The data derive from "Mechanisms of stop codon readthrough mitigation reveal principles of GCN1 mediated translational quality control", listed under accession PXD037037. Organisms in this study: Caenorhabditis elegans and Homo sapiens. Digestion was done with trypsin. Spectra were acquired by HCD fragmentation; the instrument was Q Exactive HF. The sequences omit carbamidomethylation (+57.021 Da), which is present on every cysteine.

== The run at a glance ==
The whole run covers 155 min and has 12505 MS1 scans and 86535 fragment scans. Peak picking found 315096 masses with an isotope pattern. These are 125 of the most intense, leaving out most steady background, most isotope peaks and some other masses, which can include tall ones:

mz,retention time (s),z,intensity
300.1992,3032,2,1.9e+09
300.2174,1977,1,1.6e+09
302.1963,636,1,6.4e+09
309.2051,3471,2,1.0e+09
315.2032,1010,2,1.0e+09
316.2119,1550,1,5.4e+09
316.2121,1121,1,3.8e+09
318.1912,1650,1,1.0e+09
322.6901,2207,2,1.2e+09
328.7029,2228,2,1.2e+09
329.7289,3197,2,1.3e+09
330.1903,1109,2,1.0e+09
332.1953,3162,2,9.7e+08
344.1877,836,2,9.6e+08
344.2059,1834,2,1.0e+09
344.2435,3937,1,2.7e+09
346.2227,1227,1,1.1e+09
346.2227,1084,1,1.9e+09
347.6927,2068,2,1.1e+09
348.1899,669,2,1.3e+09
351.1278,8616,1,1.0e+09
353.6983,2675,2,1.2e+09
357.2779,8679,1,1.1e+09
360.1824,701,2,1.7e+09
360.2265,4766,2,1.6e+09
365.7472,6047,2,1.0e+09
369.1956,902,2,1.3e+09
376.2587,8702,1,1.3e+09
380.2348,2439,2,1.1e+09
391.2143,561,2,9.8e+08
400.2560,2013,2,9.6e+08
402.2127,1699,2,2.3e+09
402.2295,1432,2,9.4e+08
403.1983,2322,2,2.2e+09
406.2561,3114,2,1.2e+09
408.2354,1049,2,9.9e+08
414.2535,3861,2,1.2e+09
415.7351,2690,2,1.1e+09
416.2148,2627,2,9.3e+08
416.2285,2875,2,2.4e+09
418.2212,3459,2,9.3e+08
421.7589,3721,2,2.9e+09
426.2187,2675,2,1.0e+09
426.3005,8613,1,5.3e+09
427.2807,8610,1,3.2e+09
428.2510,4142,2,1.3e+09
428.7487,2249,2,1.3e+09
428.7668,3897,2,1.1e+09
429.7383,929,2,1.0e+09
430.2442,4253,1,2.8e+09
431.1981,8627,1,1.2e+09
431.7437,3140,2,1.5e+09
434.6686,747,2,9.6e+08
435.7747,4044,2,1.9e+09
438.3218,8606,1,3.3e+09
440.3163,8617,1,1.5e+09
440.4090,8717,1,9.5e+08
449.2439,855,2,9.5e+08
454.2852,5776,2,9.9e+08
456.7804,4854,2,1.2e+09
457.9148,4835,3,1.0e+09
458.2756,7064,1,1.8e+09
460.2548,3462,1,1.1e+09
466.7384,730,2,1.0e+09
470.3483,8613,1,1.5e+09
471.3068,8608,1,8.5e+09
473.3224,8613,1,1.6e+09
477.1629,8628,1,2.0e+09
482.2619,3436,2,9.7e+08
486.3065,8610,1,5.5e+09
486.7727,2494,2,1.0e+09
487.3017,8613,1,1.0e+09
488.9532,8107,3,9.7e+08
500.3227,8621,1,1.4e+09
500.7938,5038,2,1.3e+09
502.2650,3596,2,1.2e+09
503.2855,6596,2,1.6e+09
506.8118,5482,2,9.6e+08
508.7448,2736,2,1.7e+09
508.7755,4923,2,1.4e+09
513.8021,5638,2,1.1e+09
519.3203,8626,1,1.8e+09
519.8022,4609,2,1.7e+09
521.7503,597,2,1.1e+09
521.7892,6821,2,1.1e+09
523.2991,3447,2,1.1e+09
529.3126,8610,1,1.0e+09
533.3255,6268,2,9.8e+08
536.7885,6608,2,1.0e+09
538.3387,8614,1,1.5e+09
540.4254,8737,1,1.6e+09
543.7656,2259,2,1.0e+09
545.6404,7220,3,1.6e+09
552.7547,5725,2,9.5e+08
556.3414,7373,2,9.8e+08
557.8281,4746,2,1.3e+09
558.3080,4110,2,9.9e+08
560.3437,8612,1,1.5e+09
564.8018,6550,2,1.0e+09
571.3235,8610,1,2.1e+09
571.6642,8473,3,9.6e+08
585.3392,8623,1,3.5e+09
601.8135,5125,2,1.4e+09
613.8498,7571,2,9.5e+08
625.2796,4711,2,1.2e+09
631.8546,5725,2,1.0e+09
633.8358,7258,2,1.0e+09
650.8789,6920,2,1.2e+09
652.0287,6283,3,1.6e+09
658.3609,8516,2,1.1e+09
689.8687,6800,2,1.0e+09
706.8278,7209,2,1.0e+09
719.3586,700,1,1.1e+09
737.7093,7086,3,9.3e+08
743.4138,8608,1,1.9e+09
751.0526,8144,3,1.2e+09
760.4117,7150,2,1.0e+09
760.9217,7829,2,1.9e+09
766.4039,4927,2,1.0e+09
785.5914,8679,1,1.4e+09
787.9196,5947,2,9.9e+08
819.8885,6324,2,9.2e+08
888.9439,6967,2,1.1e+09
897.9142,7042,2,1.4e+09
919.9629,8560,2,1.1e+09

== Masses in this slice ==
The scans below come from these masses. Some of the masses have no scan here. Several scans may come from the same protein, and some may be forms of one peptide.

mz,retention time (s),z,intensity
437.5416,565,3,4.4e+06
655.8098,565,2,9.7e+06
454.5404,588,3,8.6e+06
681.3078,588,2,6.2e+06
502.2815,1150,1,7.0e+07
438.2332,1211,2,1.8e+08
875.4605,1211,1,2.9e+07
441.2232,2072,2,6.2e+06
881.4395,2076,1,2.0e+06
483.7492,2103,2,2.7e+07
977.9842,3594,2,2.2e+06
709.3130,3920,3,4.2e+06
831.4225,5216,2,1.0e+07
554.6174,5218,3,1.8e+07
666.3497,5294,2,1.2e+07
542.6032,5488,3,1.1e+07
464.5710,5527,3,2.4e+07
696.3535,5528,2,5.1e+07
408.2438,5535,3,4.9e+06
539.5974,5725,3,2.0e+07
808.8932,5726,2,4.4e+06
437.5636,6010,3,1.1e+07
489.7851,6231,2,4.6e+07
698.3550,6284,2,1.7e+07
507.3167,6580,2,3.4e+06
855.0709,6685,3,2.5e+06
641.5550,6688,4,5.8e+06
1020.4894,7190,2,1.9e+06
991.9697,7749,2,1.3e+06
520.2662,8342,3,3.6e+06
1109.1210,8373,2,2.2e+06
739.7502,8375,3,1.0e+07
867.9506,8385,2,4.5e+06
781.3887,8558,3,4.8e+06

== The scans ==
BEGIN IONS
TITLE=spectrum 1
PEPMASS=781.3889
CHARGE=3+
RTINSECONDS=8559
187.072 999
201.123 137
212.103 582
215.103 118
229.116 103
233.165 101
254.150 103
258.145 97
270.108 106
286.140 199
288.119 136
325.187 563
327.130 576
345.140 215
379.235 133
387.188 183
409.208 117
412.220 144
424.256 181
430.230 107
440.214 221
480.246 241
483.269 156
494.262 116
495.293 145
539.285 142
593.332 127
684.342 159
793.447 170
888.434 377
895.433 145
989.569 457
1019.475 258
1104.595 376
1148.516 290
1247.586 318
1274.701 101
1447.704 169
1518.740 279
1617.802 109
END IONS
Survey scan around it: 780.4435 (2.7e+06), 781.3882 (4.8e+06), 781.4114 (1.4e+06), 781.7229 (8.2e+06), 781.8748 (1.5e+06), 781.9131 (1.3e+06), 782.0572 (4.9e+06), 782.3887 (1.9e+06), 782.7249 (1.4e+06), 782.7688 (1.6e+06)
Rank 1: GEVDPNLVASIVEMGFSNHQAK (almost certain, 99%)
Annotated peaks:
| m/z | ion |
|---|---|
| 187.072 | b2 |
| 201.123 | y2-NH3 |
| 258.145 | a3 |
| 286.140 | b3 |
| 325.187 | int(PNL) |
| 327.130 | int(DPN) |
| 424.256 | int(PNLV) |
| 440.214 | int(DPNL) |
| 483.269 | y4 |
| 495.293 | int(PNLVA) |
| 684.342 | y6 |
| 888.434 | y8 |
| 1019.475 | y9 |
| 1148.516 | y10 |
| 1247.586 | y11 |
| 1447.704 | y13 |
| 1518.740 | y14 |
| 1617.802 | y15 |

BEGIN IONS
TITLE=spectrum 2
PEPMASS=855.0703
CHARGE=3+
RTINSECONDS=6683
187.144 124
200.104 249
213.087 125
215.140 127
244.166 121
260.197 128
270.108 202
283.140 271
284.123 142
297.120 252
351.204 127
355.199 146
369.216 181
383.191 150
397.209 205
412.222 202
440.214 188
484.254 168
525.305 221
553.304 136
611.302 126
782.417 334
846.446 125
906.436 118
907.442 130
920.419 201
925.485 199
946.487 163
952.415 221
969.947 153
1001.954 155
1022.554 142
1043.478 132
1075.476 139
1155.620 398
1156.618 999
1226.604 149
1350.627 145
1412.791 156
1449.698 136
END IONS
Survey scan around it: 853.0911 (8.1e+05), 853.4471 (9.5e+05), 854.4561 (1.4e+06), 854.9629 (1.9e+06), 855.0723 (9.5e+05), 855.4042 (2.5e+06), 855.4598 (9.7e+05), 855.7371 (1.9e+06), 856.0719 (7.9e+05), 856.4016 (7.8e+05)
Rank 1: QATLFVANSM[Oxidation]EEWDAVRDHAEK (highly likely, 90%)
Annotated peaks:
| m/z | ion |
|---|---|
| 200.104 | b2 |
| 283.140 | b3-H2O |
| 284.123 | b3-NH3 |
| 397.209 | b4-NH3 |
| 484.254 | y4 |
| 920.419 | y16-CH4SO 2+ |
| 925.485 | y8 |
| 952.415 | y16 2+ |
| 969.947 | y17-CH4SO 2+ |
| 1001.954 | y17 2+ |
| 1075.476 | y18 2+ |
| 1226.604 | y10 |

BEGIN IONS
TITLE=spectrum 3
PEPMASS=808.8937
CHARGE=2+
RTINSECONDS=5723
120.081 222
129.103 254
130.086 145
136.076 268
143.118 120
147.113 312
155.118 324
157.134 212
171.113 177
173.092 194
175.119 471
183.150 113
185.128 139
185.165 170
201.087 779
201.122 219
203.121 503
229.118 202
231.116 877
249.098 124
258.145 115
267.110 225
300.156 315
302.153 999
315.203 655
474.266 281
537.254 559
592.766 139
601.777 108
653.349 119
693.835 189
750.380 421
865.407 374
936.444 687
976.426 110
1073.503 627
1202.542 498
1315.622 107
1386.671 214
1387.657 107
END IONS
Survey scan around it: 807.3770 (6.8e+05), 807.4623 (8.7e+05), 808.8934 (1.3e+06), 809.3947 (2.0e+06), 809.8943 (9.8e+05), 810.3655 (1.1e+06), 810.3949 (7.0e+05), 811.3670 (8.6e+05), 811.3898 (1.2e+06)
Rank 1: VMAIEHADFEGIER (almost certain, 99%)
Annotated peaks:
| m/z | ion |
|---|---|
| 120.081 | imm(F) |
| 143.118 | int(GI-CO) |
| 157.134 | int(AI-CO) |
| 171.113 | int(GI) |
| 175.119 | y1 |
| 185.128 | int(AI) |
| 203.121 | a2 |
| 231.116 | b2 |
| 249.098 | int(EH-H2O) |
| 267.110 | int(EH) |
| 300.156 | int(EGI) |
| 302.153 | b3 |
| 474.266 | y4 |
| 537.254 | y9 2+ |
| 592.766 | y10-H2O 2+ |
| 601.777 | y10 2+ |
| 693.835 | y12 2+ |
| 750.380 | y6 |
| 865.407 | y7 |
| 936.444 | y8 |
| 1073.503 | y9 |
| 1202.542 | y10 |
| 1315.622 | y11 |
| 1386.671 | y12 |

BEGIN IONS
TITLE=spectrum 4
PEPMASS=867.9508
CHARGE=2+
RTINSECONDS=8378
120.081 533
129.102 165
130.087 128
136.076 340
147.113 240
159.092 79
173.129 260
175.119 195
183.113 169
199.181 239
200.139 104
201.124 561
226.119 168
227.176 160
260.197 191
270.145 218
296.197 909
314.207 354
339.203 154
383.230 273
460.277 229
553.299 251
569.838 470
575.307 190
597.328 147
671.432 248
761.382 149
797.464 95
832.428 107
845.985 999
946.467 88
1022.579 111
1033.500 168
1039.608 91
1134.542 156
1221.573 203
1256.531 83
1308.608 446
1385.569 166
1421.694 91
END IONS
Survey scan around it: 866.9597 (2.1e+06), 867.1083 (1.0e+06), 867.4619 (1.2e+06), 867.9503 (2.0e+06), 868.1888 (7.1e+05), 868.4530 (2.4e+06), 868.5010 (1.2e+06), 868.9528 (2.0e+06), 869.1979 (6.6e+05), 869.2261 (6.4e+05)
Rank 1: LSLLSSTSNAWDAEIK (almost certain, 99%)
Annotated peaks:
| m/z | ion |
|---|---|
| 129.102 | y1-H2O |
| 130.087 | y1-NH3 |
| 147.113 | y1 |
| 159.092 | imm(W) |
| 173.129 | a2 |
| 183.113 | b2-H2O |
| 199.181 | int(LL-CO) |
| 201.124 | b2 |
| 227.176 | int(LL) |
| 260.197 | y2 |
| 296.197 | b3-H2O |
| 314.207 | b3 |
| 460.277 | y4 |
| 575.307 | y5 |
| 761.382 | y6 |
| 832.428 | y7 |
| 946.467 | y8 |
| 1033.500 | y9 |
| 1134.542 | y10 |
| 1221.573 | y11 |
| 1308.608 | y12 |
| 1421.694 | y13 |

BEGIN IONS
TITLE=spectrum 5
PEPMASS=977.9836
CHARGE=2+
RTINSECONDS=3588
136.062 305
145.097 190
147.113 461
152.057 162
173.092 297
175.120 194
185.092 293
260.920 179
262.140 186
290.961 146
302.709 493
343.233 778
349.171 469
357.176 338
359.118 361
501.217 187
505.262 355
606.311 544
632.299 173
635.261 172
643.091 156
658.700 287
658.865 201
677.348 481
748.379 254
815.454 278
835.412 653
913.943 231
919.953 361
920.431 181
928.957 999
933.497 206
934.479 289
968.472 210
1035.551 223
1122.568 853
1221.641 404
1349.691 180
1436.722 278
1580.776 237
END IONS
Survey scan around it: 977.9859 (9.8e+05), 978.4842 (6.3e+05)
Rank 1: TATTSGSQVSTVSAATGVSDK (almost certain, 99%)
Annotated peaks:
| m/z | ion |
|---|---|
| 145.097 | a2 |
| 147.113 | y1 |
| 173.092 | b2 |
| 262.140 | y2 |
| 349.171 | y3 |
| 357.176 | b4-H2O |
| 505.262 | y5 |
| 606.311 | y6 |
| 677.348 | y7 |
| 748.379 | y8 |
| 835.412 | y9 |
| 920.431 | b10 |
| 934.479 | y10 |
| 1122.568 | y12 |
| 1221.641 | y13 |
| 1349.691 | y14 |
| 1436.722 | y15 |
| 1580.776 | y17 |

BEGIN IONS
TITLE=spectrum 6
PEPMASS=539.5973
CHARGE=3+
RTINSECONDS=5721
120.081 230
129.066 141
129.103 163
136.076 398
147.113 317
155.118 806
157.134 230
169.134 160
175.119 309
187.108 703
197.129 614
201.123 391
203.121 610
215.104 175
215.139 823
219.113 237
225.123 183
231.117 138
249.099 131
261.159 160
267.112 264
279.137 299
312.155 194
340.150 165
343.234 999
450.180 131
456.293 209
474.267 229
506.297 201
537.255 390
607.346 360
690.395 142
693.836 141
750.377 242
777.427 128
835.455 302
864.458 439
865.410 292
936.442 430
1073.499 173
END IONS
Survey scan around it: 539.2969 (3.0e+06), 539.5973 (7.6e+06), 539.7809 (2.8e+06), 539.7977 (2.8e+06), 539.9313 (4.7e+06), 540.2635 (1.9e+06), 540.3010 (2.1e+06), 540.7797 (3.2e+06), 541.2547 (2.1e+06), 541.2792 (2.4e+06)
The same neutral mass as scan 3, in a different charge state and at about the same time. Shared peaks include that scan's y1, y4, y6, y7, y8, y9, y9 2+ and y12 2+.
Rank 1: VMAIEHADFEGIER (almost certain, 99%)
Annotated peaks:
| m/z | ion |
|---|---|
| 120.081 | imm(F) |
| 175.119 | y1 |
| 203.121 | a2 |
| 231.117 | b2 |
| 474.267 | y4 |
| 537.255 | y9 2+ |
| 693.836 | y12 2+ |
| 750.377 | y6 |
| 865.410 | y7 |
| 936.442 | y8 |
| 1073.499 | y9 |
Probable co-eluting peptide: EIDITYPVK [z=2] - y1 147.113, y3 343.234, y4 506.297, y5 607.346, y7 835.455

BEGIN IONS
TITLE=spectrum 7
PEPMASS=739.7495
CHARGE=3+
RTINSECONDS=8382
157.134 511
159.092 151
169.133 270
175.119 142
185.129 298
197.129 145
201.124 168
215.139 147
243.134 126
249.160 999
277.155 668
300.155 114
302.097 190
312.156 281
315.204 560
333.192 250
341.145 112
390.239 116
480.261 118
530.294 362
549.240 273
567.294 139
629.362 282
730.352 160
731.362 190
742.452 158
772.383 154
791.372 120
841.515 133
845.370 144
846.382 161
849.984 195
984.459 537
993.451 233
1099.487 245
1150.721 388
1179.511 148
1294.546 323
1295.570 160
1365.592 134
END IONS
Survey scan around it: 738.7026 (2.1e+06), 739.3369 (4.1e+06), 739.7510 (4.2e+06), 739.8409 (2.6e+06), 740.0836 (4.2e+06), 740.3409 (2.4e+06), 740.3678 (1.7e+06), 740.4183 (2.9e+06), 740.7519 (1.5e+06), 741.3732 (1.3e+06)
Rank 1: IYLEPENHAPLVVLVGGTPAK (highly likely, 90%)
Annotated peaks:
| m/z | ion |
|---|---|
| 201.124 | y2-NH3 |
| 215.139 | int(LE-CO) |
| 243.134 | int(LE) |
| 249.160 | a2 |
| 277.155 | b2 |
| 315.204 | y3 |
| 341.145 | int(PEN) |
| 390.239 | b3 |
| 530.294 | y6 |
| 549.240 | int(PENHA) |
| 629.362 | y7 |
| 742.452 | y8 |
| 841.515 | y9 |
| 849.984 | y17 2+ |
| 1150.721 | y12 |

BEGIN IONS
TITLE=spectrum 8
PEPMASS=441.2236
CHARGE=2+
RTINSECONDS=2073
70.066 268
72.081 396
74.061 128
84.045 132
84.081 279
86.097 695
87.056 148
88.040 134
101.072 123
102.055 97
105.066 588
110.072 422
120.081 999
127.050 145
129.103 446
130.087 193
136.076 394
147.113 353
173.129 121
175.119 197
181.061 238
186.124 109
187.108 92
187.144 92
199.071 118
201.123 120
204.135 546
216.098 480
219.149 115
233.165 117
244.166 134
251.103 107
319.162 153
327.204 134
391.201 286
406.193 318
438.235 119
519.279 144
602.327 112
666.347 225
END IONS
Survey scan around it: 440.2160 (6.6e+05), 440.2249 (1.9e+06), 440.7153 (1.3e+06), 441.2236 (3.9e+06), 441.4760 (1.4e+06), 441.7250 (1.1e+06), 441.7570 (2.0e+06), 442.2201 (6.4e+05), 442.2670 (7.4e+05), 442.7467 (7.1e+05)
Rank 1: SQFLSDGK (almost certain, 99%)
Annotated peaks:
| m/z | ion |
|---|---|
| 84.045 | imm(Q-NH3) |
| 84.081 | imm(K-NH3) |
| 86.097 | imm(L/I) |
| 88.040 | imm(D) |
| 101.072 | imm(Q) |
| 120.081 | imm(F) |
| 129.103 | y1-H2O |
| 130.087 | y1-NH3 |
| 147.113 | y1 |
| 173.129 | int(LS-CO) |
| 186.124 | y2-H2O |
| 187.108 | y2-NH3 |
| 199.071 | b2-NH3 |
| 201.123 | int(LS) |
| 204.135 | y2 |
| 216.098 | b2 |
| 319.162 | y3 |
| 406.193 | y4 |
| 519.279 | y5 |
| 666.347 | y6 |

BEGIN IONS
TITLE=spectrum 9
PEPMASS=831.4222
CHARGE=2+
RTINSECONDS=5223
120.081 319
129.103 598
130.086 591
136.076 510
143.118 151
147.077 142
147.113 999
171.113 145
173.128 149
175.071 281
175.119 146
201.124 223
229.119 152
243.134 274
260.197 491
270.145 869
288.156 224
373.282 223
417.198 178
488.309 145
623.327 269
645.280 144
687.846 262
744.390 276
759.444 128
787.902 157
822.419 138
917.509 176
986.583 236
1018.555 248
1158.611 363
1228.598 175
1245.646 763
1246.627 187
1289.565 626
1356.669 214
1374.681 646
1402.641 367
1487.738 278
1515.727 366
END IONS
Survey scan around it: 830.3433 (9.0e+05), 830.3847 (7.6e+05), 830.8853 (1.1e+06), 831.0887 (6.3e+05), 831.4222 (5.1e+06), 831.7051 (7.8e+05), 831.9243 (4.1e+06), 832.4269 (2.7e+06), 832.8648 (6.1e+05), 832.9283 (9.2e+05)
Rank 1: SSIESGDNIRDDLLK (almost certain, 99%)
Annotated peaks:
| m/z | ion |
|---|---|
| 129.103 | y1-H2O |
| 130.086 | y1-NH3 |
| 147.077 | a2 |
| 147.113 | y1 |
| 173.128 | int(SI-CO) |
| 175.071 | b2 |
| 201.124 | int(SI) |
| 229.119 | int(DL) |
| 243.134 | int(IE) |
| 260.197 | y2 |
| 270.145 | b3-H2O |
| 288.156 | b3 |
| 373.282 | y3 |
| 417.198 | b4 |
| 488.309 | y4 |
| 623.327 | y11 2+ |
| 645.280 | b12 2+ |
| 687.846 | y12 2+ |
| 744.390 | y13 2+ |
| 759.444 | y6 |
| 787.902 | y14 2+ |
| 822.419 | p-H2O 2+ |
| 1158.611 | y10 |
| 1228.598 | y11-NH3 |
| 1245.646 | y11 |
| 1289.565 | b12 |
| 1356.669 | y12-H2O |
| 1374.681 | y12 |
| 1402.641 | b13 |
| 1487.738 | a14 |
| 1515.727 | b14 |

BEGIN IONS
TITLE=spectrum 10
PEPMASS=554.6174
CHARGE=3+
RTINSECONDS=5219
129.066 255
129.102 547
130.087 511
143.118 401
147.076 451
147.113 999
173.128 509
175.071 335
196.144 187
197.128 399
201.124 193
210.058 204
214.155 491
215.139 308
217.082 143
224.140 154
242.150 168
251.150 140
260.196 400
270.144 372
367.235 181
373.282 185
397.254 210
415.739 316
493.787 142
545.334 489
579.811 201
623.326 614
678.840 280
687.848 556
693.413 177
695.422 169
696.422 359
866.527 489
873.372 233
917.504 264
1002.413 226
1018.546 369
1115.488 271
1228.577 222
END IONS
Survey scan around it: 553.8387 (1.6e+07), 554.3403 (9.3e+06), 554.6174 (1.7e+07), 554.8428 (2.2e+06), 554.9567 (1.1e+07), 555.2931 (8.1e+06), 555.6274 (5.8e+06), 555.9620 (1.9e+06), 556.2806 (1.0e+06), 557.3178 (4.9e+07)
The same neutral mass as scan 9, at another charge and at about the same time. Recurring here: that scan's b2, y1, y2, y3, y11 2+ and y12 2+.
Rank 1: SSIESGDNIRDDLLK (almost certain, 99%)
Annotated peaks:
| m/z | ion |
|---|---|
| 129.102 | y1-H2O |
| 130.087 | y1-NH3 |
| 147.076 | a2 |
| 147.113 | y1 |
| 175.071 | b2 |
| 260.196 | y2 |
| 270.144 | b3-H2O |
| 373.282 | y3 |
| 493.787 | y8 2+ |
| 579.811 | y10 2+ |
| 623.326 | y11 2+ |
| 678.840 | y12-H2O 2+ |
| 687.848 | y12 2+ |

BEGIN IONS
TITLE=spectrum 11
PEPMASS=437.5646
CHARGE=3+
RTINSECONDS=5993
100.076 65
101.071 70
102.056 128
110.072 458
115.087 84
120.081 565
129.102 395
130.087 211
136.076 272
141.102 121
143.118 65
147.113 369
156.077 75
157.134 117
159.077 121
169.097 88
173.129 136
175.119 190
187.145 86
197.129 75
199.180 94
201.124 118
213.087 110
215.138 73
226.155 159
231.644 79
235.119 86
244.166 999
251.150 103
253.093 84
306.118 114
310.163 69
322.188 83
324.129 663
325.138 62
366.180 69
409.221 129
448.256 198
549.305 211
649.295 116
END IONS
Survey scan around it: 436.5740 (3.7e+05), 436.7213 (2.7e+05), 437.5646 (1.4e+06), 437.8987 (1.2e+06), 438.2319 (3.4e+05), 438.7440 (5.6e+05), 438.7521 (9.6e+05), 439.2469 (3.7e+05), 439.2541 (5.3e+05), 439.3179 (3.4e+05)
Rank 1: ADHIPDLTGFPK (highly likely, 95%)
Annotated peaks:
| m/z | ion |
|---|---|
| 110.072 | imm(H) |
| 120.081 | imm(F) |
| 129.102 | y1-H2O |
| 130.087 | y1-NH3 |
| 147.113 | y1 |
| 159.077 | a2 |
| 187.145 | int(LT-CO) |
| 197.129 | int(LT-H2O) |
| 213.087 | int(PD) |
| 215.138 | int(LT) |
| 226.155 | y2-H2O |
| 244.166 | y2 |
| 251.150 | int(HI) |
| 253.093 | int(DH) |
| 306.118 | b3-H2O |
| 324.129 | b3 |
| 366.180 | int(DHI) |
| 448.256 | y4 |
| 549.305 | y5 |
| 649.295 | b6 |

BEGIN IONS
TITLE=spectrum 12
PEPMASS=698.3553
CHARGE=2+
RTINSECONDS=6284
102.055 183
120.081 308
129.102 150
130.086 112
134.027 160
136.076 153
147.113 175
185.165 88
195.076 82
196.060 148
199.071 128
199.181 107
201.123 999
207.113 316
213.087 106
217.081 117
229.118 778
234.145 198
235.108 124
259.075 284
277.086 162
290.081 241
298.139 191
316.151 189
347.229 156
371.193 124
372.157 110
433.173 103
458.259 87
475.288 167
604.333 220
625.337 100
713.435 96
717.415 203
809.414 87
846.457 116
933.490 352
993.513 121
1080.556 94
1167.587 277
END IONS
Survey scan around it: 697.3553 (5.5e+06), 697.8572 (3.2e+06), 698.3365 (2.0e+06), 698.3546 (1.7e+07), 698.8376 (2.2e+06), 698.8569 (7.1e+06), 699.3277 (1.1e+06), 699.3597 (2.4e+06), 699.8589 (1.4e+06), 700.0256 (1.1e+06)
Rank 1: VESFSEIEQLSK (almost certain, 99%)
Annotated peaks:
| m/z | ion |
|---|---|
| 102.055 | imm(E) |
| 120.081 | imm(F) |
| 129.102 | y1-H2O |
| 130.086 | y1-NH3 |
| 147.113 | y1 |
| 199.071 | int(ES-H2O) |
| 201.123 | a2 |
| 207.113 | int(SF-CO) |
| 217.081 | int(ES) |
| 229.118 | b2 |
| 234.145 | y2 |
| 235.108 | int(SF) |
| 298.139 | b3-H2O |
| 316.151 | b3 |
| 347.229 | y3 |
| 371.193 | int(IEQ) |
| 458.259 | y4-NH3 |
| 475.288 | y4 |
| 604.333 | y5 |
| 717.415 | y6 |
| 846.457 | y7 |
| 933.490 | y8 |
| 1080.556 | y9 |
| 1167.587 | y10 |

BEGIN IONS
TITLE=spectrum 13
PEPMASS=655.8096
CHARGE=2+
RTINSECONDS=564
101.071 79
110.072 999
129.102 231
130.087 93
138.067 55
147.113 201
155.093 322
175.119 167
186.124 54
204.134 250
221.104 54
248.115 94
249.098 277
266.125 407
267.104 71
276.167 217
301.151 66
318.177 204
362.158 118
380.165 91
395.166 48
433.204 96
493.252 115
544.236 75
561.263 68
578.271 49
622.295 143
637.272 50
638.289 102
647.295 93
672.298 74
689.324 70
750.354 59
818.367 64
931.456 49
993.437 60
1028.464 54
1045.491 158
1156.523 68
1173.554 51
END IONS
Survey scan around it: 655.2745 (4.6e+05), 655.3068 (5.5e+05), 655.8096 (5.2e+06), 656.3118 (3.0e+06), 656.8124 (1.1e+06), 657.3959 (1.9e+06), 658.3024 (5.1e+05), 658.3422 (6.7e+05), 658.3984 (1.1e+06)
Rank 1: HQNLEQQDNGK (almost certain, 99%)
Annotated peaks:
| m/z | ion |
|---|---|
| 101.071 | imm(Q) |
| 110.072 | imm(H) |
| 129.102 | y1-H2O |
| 130.087 | y1-NH3 |
| 147.113 | y1 |
| 186.124 | y2-H2O |
| 204.134 | y2 |
| 248.115 | b2-H2O |
| 249.098 | b2-NH3 |
| 266.125 | b2 |
| 301.151 | y3-NH3 |
| 318.177 | y3 |
| 362.158 | b3-H2O |
| 380.165 | b3 |
| 433.204 | y4 |
| 493.252 | b4 |
| 544.236 | y5-NH3 |
| 561.263 | y5 |
| 578.271 | y10-H2O 2+ |
| 622.295 | b5 |
| 647.295 | p-NH3 2+ |
| 672.298 | y6-NH3 |
| 689.324 | y6 |
| 750.354 | b6 |
| 818.367 | y7 |
| 931.456 | y8 |
| 993.437 | b8 |
| 1028.464 | y9-NH3 |
| 1045.491 | y9 |
| 1156.523 | y10-NH3 |
| 1173.554 | y10 |

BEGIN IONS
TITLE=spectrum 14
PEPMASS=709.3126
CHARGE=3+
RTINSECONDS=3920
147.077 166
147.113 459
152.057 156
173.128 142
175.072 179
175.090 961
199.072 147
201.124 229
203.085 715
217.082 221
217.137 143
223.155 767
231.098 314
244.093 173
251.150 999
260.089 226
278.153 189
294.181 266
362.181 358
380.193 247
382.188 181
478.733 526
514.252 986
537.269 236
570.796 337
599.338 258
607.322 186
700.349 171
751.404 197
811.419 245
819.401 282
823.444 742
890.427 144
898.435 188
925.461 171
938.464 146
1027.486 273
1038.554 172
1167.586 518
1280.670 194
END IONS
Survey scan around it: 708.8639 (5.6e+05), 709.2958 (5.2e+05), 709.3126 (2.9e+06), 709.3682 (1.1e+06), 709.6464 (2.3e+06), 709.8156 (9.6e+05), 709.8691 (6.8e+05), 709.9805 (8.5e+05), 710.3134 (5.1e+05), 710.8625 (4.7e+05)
Rank 1: AMLSGDYSSEM[Oxidation]DPTNNHIK (about even, 60%); else something else (about even, 40%)
Annotated peaks:
| m/z | ion |
|---|---|
| 147.113 | y1 |
| 175.090 | a2 |
| 203.085 | b2 |
| 260.089 | int(SGD) |
| 823.444 | y7 |
| 938.464 | y8 |

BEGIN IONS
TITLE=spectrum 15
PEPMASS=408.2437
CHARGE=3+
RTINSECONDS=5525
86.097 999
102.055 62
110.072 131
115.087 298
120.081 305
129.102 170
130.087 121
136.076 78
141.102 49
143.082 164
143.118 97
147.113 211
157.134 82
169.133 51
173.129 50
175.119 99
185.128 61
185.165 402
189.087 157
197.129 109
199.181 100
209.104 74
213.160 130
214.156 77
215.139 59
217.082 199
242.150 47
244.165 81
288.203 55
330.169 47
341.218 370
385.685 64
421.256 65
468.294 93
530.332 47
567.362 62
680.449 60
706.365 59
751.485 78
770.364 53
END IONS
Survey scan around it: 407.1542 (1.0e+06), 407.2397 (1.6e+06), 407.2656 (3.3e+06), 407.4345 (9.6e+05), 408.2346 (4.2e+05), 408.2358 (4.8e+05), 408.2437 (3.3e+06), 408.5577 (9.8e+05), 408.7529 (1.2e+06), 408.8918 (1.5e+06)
Rank 1: AASELALVHALK (almost certain, 99%)
Annotated peaks:
| m/z | ion |
|---|---|
| 86.097 | imm(L/I) |
| 102.055 | imm(E) |
| 110.072 | imm(H) |
| 115.087 | a2 |
| 129.102 | y1-H2O |
| 130.087 | y1-NH3 |
| 143.082 | b2 |
| 147.113 | y1 |
| 157.134 | int(LA-CO) |
| 185.128 | int(LA) |
| 185.165 | int(LV-CO) |
| 189.087 | int(SE-CO) |
| 209.104 | int(HA) |
| 213.160 | int(LV) |
| 217.082 | int(SE) |
| 330.169 | int(SEL) |
| 421.256 | int(ALVH) |
| 468.294 | y4 |
| 567.362 | y5 |
| 680.449 | y6 |
| 751.485 | y7 |

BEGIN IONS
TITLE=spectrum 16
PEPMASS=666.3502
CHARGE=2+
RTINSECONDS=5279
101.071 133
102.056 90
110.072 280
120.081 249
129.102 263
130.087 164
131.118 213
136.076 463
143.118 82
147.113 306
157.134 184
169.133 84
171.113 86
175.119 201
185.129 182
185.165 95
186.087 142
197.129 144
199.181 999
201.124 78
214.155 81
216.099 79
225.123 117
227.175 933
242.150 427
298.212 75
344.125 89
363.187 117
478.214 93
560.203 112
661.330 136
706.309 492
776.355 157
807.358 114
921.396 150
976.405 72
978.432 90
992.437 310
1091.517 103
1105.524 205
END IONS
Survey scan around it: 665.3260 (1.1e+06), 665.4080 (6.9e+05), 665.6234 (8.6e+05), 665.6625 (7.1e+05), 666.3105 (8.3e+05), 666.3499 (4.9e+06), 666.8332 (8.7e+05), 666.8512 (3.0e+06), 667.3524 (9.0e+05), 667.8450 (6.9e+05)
Rank 1: ILIANTPMDTDK (almost certain, 99%)
Annotated peaks:
| m/z | ion |
|---|---|
| 129.102 | y1-H2O |
| 130.087 | y1-NH3 |
| 147.113 | y1 |
| 157.134 | int(IA-CO) |
| 185.129 | int(IA) |
| 186.087 | int(AN) |
| 199.181 | a2 |
| 216.099 | int(NT) |
| 227.175 | b2 |
| 298.212 | int(LIA) |
| 344.125 | int(PMD) |
| 363.187 | y3 |
| 478.214 | y4 |
| 560.203 | int(PMDTD) |
| 706.309 | y6 |
| 807.358 | y7 |
| 921.396 | y8 |
| 992.437 | y9 |
| 1105.524 | y10 |

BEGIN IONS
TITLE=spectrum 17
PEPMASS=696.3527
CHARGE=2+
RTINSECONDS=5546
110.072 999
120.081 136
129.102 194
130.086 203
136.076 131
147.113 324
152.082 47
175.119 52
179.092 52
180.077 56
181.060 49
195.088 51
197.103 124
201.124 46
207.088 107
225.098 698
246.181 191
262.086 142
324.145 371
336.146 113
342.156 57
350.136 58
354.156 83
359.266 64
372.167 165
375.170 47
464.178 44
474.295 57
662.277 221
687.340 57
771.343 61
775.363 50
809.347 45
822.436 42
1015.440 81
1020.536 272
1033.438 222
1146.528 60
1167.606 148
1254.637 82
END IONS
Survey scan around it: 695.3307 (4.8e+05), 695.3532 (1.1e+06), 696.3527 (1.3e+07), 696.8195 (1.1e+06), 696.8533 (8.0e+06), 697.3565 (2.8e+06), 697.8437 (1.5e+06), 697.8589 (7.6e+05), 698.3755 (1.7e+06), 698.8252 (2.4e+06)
Rank 1: HSFPTNSFDIVK (almost certain, 99%)
Annotated peaks:
| m/z | ion |
|---|---|
| 110.072 | imm(H) |
| 120.081 | imm(F) |
| 129.102 | y1-H2O |
| 130.086 | y1-NH3 |
| 147.113 | y1 |
| 197.103 | a2 |
| 207.088 | b2-H2O |
| 225.098 | b2 |
| 246.181 | y2 |
| 350.136 | int(SFD) |
| 354.156 | b3-H2O |
| 359.266 | y3 |
| 372.167 | b3 |
| 464.178 | int(NSFD) |
| 474.295 | y4 |
| 662.277 | int(PTNSFD) |
| 687.340 | p-H2O 2+ |
| 771.343 | b7 |
| 822.436 | y7 |
| 1020.536 | y9 |
| 1033.438 | b9 |
| 1146.528 | b10 |
| 1167.606 | y10 |
| 1254.637 | y11 |

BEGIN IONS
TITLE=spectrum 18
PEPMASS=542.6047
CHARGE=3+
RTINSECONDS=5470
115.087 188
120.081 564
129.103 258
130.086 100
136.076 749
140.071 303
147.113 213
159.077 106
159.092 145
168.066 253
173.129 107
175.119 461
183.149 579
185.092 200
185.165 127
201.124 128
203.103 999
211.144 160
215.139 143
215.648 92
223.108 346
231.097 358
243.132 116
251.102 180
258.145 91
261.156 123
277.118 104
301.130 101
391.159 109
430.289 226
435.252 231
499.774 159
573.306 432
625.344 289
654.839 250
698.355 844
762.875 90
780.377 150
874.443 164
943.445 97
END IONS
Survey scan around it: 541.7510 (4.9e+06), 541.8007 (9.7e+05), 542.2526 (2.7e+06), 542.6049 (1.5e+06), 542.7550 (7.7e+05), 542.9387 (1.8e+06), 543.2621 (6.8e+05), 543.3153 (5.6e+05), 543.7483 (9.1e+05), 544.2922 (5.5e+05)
Rank 1: TESYFENLPDRVR (almost certain, 99%)
Annotated peaks:
| m/z | ion |
|---|---|
| 120.081 | imm(F) |
| 136.076 | imm(Y) |
| 175.119 | y1 |
| 183.149 | int(LP-CO) |
| 203.103 | a2 |
| 211.144 | int(LP) |
| 215.648 | y3 2+ |
| 223.108 | int(SY-CO) |
| 231.097 | b2 |
| 251.102 | int(SY) |
| 277.118 | int(FE) |
| 391.159 | int(FEN) |
| 430.289 | y3 |
| 435.252 | y7 2+ |
| 499.774 | y8 2+ |
| 573.306 | y9 2+ |
| 625.344 | y5-NH3 |
| 654.839 | y10 2+ |
| 698.355 | y11 2+ |
| 762.875 | y12 2+ |

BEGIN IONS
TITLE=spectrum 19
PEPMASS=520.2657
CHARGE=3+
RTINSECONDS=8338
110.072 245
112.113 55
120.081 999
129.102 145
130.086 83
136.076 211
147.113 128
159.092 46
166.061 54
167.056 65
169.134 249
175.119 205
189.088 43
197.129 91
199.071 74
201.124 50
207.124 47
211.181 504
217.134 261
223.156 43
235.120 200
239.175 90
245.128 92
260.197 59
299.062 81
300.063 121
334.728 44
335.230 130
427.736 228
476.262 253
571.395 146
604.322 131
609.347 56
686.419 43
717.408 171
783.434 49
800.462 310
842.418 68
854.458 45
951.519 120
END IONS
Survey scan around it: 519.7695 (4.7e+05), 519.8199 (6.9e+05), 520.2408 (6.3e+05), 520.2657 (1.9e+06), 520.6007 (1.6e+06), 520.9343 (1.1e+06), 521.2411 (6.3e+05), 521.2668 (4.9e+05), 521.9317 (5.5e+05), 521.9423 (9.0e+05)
Rank 1: ESFPFPHINAPFR (highly likely, 90%)
Annotated peaks:
| m/z | ion |
|---|---|
| 110.072 | imm(H) |
| 120.081 | imm(F) |
| 175.119 | y1 |
| 189.088 | a2 |
| 199.071 | b2-H2O |
| 207.124 | int(PH-CO) |
| 217.134 | int(FP-CO) |
| 235.120 | int(PH) |
| 245.128 | int(FP) |
| 427.736 | y7 2+ |
| 476.262 | y8 2+ |
| 604.322 | y5 |
| 717.408 | y6 |
| 854.458 | y7 |
| 951.519 | y8 |

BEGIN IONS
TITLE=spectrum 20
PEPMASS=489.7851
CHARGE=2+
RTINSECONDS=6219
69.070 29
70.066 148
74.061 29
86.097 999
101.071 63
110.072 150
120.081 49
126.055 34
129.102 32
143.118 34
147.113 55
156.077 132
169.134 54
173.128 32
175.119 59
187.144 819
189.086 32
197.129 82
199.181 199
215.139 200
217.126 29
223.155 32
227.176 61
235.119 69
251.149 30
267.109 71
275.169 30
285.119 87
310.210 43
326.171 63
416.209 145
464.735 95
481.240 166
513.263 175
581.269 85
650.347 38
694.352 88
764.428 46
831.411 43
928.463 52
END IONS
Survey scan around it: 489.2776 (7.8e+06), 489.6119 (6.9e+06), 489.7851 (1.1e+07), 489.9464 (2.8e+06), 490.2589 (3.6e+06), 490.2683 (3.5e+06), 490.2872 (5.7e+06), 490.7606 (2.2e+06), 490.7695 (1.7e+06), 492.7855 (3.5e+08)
Rank 1: unknown

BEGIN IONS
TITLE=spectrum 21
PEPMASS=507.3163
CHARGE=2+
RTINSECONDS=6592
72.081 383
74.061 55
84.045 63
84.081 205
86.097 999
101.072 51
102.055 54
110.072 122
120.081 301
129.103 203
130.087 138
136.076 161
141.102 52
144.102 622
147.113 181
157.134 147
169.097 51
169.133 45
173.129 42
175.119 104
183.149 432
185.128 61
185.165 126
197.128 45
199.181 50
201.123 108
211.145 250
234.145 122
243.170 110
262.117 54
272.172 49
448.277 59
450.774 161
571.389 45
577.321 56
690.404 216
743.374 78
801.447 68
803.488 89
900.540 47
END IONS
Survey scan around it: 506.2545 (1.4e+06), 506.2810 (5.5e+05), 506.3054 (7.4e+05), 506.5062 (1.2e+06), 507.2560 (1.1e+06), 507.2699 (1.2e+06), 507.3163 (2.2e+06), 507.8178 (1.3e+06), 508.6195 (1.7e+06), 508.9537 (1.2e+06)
Rank 1: LPIIETLSK (almost certain, 99%)
Annotated peaks:
| m/z | ion |
|---|---|
| 74.061 | imm(T) |
| 84.045 | imm(E-H2O) |
| 84.081 | imm(K-NH3) |
| 86.097 | imm(L/I) |
| 102.055 | imm(E) |
| 129.103 | y1-H2O |
| 130.087 | y1-NH3 |
| 147.113 | y1 |
| 173.129 | int(LS-CO) |
| 183.149 | a2 |
| 201.123 | int(LS) |
| 211.145 | b2 |
| 234.145 | y2 |
| 448.277 | y4 |
| 450.774 | y8 2+ |
| 577.321 | y5 |
| 690.404 | y6 |
| 803.488 | y7 |
| 900.540 | y8 |

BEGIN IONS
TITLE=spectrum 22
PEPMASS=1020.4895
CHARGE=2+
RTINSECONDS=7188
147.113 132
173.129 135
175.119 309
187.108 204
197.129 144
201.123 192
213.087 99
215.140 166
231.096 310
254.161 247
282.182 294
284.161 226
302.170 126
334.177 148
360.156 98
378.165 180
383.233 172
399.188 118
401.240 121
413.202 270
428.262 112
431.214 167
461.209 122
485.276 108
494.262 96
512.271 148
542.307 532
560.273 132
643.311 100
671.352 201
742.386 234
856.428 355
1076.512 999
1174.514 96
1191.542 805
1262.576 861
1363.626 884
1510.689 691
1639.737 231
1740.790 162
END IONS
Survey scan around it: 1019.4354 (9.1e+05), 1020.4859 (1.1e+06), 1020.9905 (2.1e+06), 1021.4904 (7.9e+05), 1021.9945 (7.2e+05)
Rank 1: VSLTEFTADGYNAEGGGPVR (almost certain, 99%)
Annotated peaks:
| m/z | ion |
|---|---|
| 173.129 | int(SL-CO) |
| 175.119 | y1 |
| 187.108 | b2 |
| 197.129 | int(PV) |
| 201.123 | int(SL) |
| 213.087 | int(TE-H2O) |
| 215.140 | int(LT) |
| 231.096 | int(TE) |
| 282.182 | b3-H2O |
| 284.161 | int(SLT-H2O) |
| 302.170 | int(SLT) |
| 360.156 | int(TEF-H2O) |
| 378.165 | int(TEF) |
| 383.233 | b4-H2O |
| 401.240 | b4 |
| 428.262 | y4 |
| 431.214 | int(SLTE) |
| 512.271 | b5-H2O |
| 542.307 | y6 |
| 671.352 | y7 |
| 742.386 | y8 |
| 856.428 | y9 |
| 1076.512 | y11 |
| 1174.514 | y12-NH3 |
| 1191.542 | y12 |
| 1262.576 | y13 |
| 1363.626 | y14 |
| 1510.689 | y15 |
| 1639.737 | y16 |
| 1740.790 | y17 |

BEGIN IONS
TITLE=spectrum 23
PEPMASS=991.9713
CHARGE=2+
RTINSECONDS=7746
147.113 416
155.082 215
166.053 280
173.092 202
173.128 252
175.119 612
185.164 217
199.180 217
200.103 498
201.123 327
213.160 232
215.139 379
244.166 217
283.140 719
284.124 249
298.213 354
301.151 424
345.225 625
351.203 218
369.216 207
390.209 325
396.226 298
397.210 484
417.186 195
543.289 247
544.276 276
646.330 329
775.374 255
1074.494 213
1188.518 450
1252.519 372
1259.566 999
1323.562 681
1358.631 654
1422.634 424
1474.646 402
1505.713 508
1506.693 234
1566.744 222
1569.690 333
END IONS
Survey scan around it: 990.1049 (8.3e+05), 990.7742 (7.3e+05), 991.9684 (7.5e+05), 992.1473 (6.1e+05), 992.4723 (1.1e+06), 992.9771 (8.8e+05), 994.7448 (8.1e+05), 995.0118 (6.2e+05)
Compared with scan 2, this peptide measures about 580.26 Da lighter. Recurring here: scan 2's b2. Shifted by that mass: scan 2's y8 to 345.225 (y3 here), y10 to 646.330 (y5 here).
Rank 1: QATLFVANSM[Oxidation]EEWDAVR (almost certain, 99%)
Annotated peaks:
| m/z | ion |
|---|---|
| 155.082 | int(AT-H2O) |
| 173.092 | int(AT) |
| 175.119 | y1 |
| 200.103 | b2 |
| 215.139 | int(TL) |
| 283.140 | b3-H2O |
| 284.124 | b3-NH3 |
| 301.151 | b3 |
| 345.225 | y3 |
| 396.226 | b4-H2O |
| 397.210 | b4-NH3 |
| 543.289 | b5-H2O |
| 544.276 | b5-NH3 |
| 646.330 | y5 |
| 775.374 | y6 |
| 1252.519 | y10 |
| 1259.566 | y11-CH4SO |
| 1323.562 | y11 |
| 1358.631 | y12-CH4SO |
| 1422.634 | y12 |
| 1569.690 | y13 |

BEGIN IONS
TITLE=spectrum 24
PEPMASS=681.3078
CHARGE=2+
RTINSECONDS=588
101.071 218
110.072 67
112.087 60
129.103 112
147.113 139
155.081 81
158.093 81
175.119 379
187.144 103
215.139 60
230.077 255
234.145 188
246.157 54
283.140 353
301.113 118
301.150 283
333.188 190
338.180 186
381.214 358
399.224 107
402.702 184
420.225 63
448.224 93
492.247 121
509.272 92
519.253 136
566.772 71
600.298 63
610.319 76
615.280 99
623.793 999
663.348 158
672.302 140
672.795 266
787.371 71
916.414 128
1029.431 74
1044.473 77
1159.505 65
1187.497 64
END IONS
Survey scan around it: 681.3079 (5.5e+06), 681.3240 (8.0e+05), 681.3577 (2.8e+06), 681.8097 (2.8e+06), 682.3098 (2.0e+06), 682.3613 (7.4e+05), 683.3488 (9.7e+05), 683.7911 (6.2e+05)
Rank 1: DNAQEERGESAR (almost certain, 99%)
Annotated peaks:
| m/z | ion |
|---|---|
| 101.071 | imm(Q) |
| 112.087 | imm(R-NH3) |
| 158.093 | y1-NH3 |
| 175.119 | y1 |
| 230.077 | b2 |
| 246.157 | y2 |
| 301.113 | b3 |
| 333.188 | y3 |
| 338.180 | y6 2+ |
| 402.702 | y7 2+ |
| 519.253 | y5 |
| 566.772 | y10 2+ |
| 615.280 | y11-NH3 2+ |
| 623.793 | y11 2+ |
| 672.302 | p-H2O 2+ |
| 672.795 | p-NH3 2+ |
| 787.371 | y7-NH3 |
| 916.414 | y8-NH3 |
| 1029.431 | b9 |
| 1044.473 | y9-NH3 |
| 1159.505 | a11 |
| 1187.497 | b11 |

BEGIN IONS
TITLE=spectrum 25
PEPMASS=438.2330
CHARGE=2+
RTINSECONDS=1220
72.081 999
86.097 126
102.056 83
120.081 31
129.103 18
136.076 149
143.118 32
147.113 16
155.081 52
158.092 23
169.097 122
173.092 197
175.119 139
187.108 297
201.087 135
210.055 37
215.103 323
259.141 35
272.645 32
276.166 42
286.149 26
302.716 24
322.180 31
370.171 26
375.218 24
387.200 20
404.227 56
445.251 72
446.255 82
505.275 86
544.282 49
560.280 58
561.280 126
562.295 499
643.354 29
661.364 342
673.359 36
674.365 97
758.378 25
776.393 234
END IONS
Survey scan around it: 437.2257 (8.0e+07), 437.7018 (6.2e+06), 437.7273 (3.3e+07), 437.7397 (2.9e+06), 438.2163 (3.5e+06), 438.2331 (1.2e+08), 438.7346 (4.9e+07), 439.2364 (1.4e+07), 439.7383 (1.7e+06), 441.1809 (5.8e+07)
Rank 1: VDVGTQTR (almost certain, 99%)
Annotated peaks:
| m/z | ion |
|---|---|
| 72.081 | imm(V) |
| 158.092 | y1-NH3 |
| 175.119 | y1 |
| 187.108 | a2 |
| 215.103 | b2 |
| 259.141 | y2-NH3 |
| 272.645 | y5-H2O 2+ |
| 276.166 | y2 |
| 322.180 | y6-H2O 2+ |
| 387.200 | y3-NH3 |
| 404.227 | y3 |
| 505.275 | y4 |
| 544.282 | y5-H2O |
| 562.295 | y5 |
| 643.354 | y6-H2O |
| 661.364 | y6 |
| 758.378 | y7-H2O |
| 776.393 | y7 |

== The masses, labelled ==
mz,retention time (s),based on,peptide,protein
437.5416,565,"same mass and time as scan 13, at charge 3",HQNLEQQDNGK,usp-5
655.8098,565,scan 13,HQNLEQQDNGK,usp-5
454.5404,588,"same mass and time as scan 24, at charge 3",DNAQEERGESAR,cct-2
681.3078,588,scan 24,DNAQEERGESAR,cct-2
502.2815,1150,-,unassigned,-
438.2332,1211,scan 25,VDVGTQTR,trap-2
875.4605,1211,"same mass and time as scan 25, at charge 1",VDVGTQTR,trap-2
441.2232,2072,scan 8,SQFLSDGK,usp-5
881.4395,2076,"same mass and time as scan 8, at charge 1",SQFLSDGK,usp-5
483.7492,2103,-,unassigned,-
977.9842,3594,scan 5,TATTSGSQVSTVSAATGVSDK,Major sperm protein (Q9XVN1)
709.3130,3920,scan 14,AMLSGDYSSEM[Oxidation]DPTNNHIK (uncertain),"usp-5, if the peptide is right"
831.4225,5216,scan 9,SSIESGDNIRDDLLK,cct-2
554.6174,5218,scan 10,SSIESGDNIRDDLLK,cct-2
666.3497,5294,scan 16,ILIANTPMDTDK,cct-2
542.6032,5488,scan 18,TESYFENLPDRVR,Uncharacterized protein (O62390)
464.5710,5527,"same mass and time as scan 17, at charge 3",HSFPTNSFDIVK,trap-2
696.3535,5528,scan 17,HSFPTNSFDIVK,trap-2
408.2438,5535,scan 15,AASELALVHALK,gcn-1
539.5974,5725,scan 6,VMAIEHADFEGIER,cct-2
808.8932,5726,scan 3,VMAIEHADFEGIER,cct-2
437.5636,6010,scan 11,ADHIPDLTGFPK,sds-22
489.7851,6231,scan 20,unassigned,-
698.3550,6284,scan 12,VESFSEIEQLSK,sds-22
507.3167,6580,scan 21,LPIIETLSK,gcn-1
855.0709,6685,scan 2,QATLFVANSM[Oxidation]EEWDAVRDHAEK,clec-91
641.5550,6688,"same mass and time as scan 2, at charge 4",QATLFVANSM[Oxidation]EEWDAVRDHAEK,clec-91
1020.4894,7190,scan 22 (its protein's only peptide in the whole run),VSLTEFTADGYNAEGGGPVR,mlt-9 (rests on one peptide)
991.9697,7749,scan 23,QATLFVANSM[Oxidation]EEWDAVR,clec-91
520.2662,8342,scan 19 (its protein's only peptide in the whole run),ESFPFPHINAPFR,ELM2 domain-containing protein (P91437) (rests on one peptide)
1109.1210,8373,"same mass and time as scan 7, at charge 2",IYLEPENHAPLVVLVGGTPAK,Torsin-1B (O02163)
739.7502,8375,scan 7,IYLEPENHAPLVVLVGGTPAK,Torsin-1B (O02163)
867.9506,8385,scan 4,LSLLSSTSNAWDAEIK,usp-5
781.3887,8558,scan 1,GEVDPNLVASIVEMGFSNHQAK,usp-5

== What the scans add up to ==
- Scans 1, 4, 8 and 13: 4 peptides of Ubiquitin carboxyl-terminal hydrolase (usp-5, P91502). These scans cover residues 146-161, 166-176, 210-217 and 655-676 of its 789 residues. Scan 14 may belong here too.
- Scans 2 and 23: 2 peptides of C-type lectin domain-containing protein 91 (clec-91, Q94417). These scans cover residues 110-131 of its 225 residues.
- Scans 3, 6, 9, 10, 16 and 24: 4 peptides of T-complex protein 1 subunit beta (cct-2, P47207). These scans cover residues 9-20, 141-155, 231-242 and 303-316 of its 529 residues.
- Scans 11 and 12: 2 peptides of Protein phosphatase 1 regulatory subunit SDS22 homolog (sds-22, P45969). These scans cover residues 48-59 and 269-280 of its 326 residues.
- Scans 15 and 21: 2 peptides of TOG domain-containing protein (gcn-1, B3CJ34). These scans cover residues 2288-2296 and 2572-2583 of its 2634 residues.
- Scans 17 and 25: 2 peptides of Translocon-associated protein subunit beta (trap-2, Q22169). These scans cover residues 16-23 and 67-78 of its 188 residues.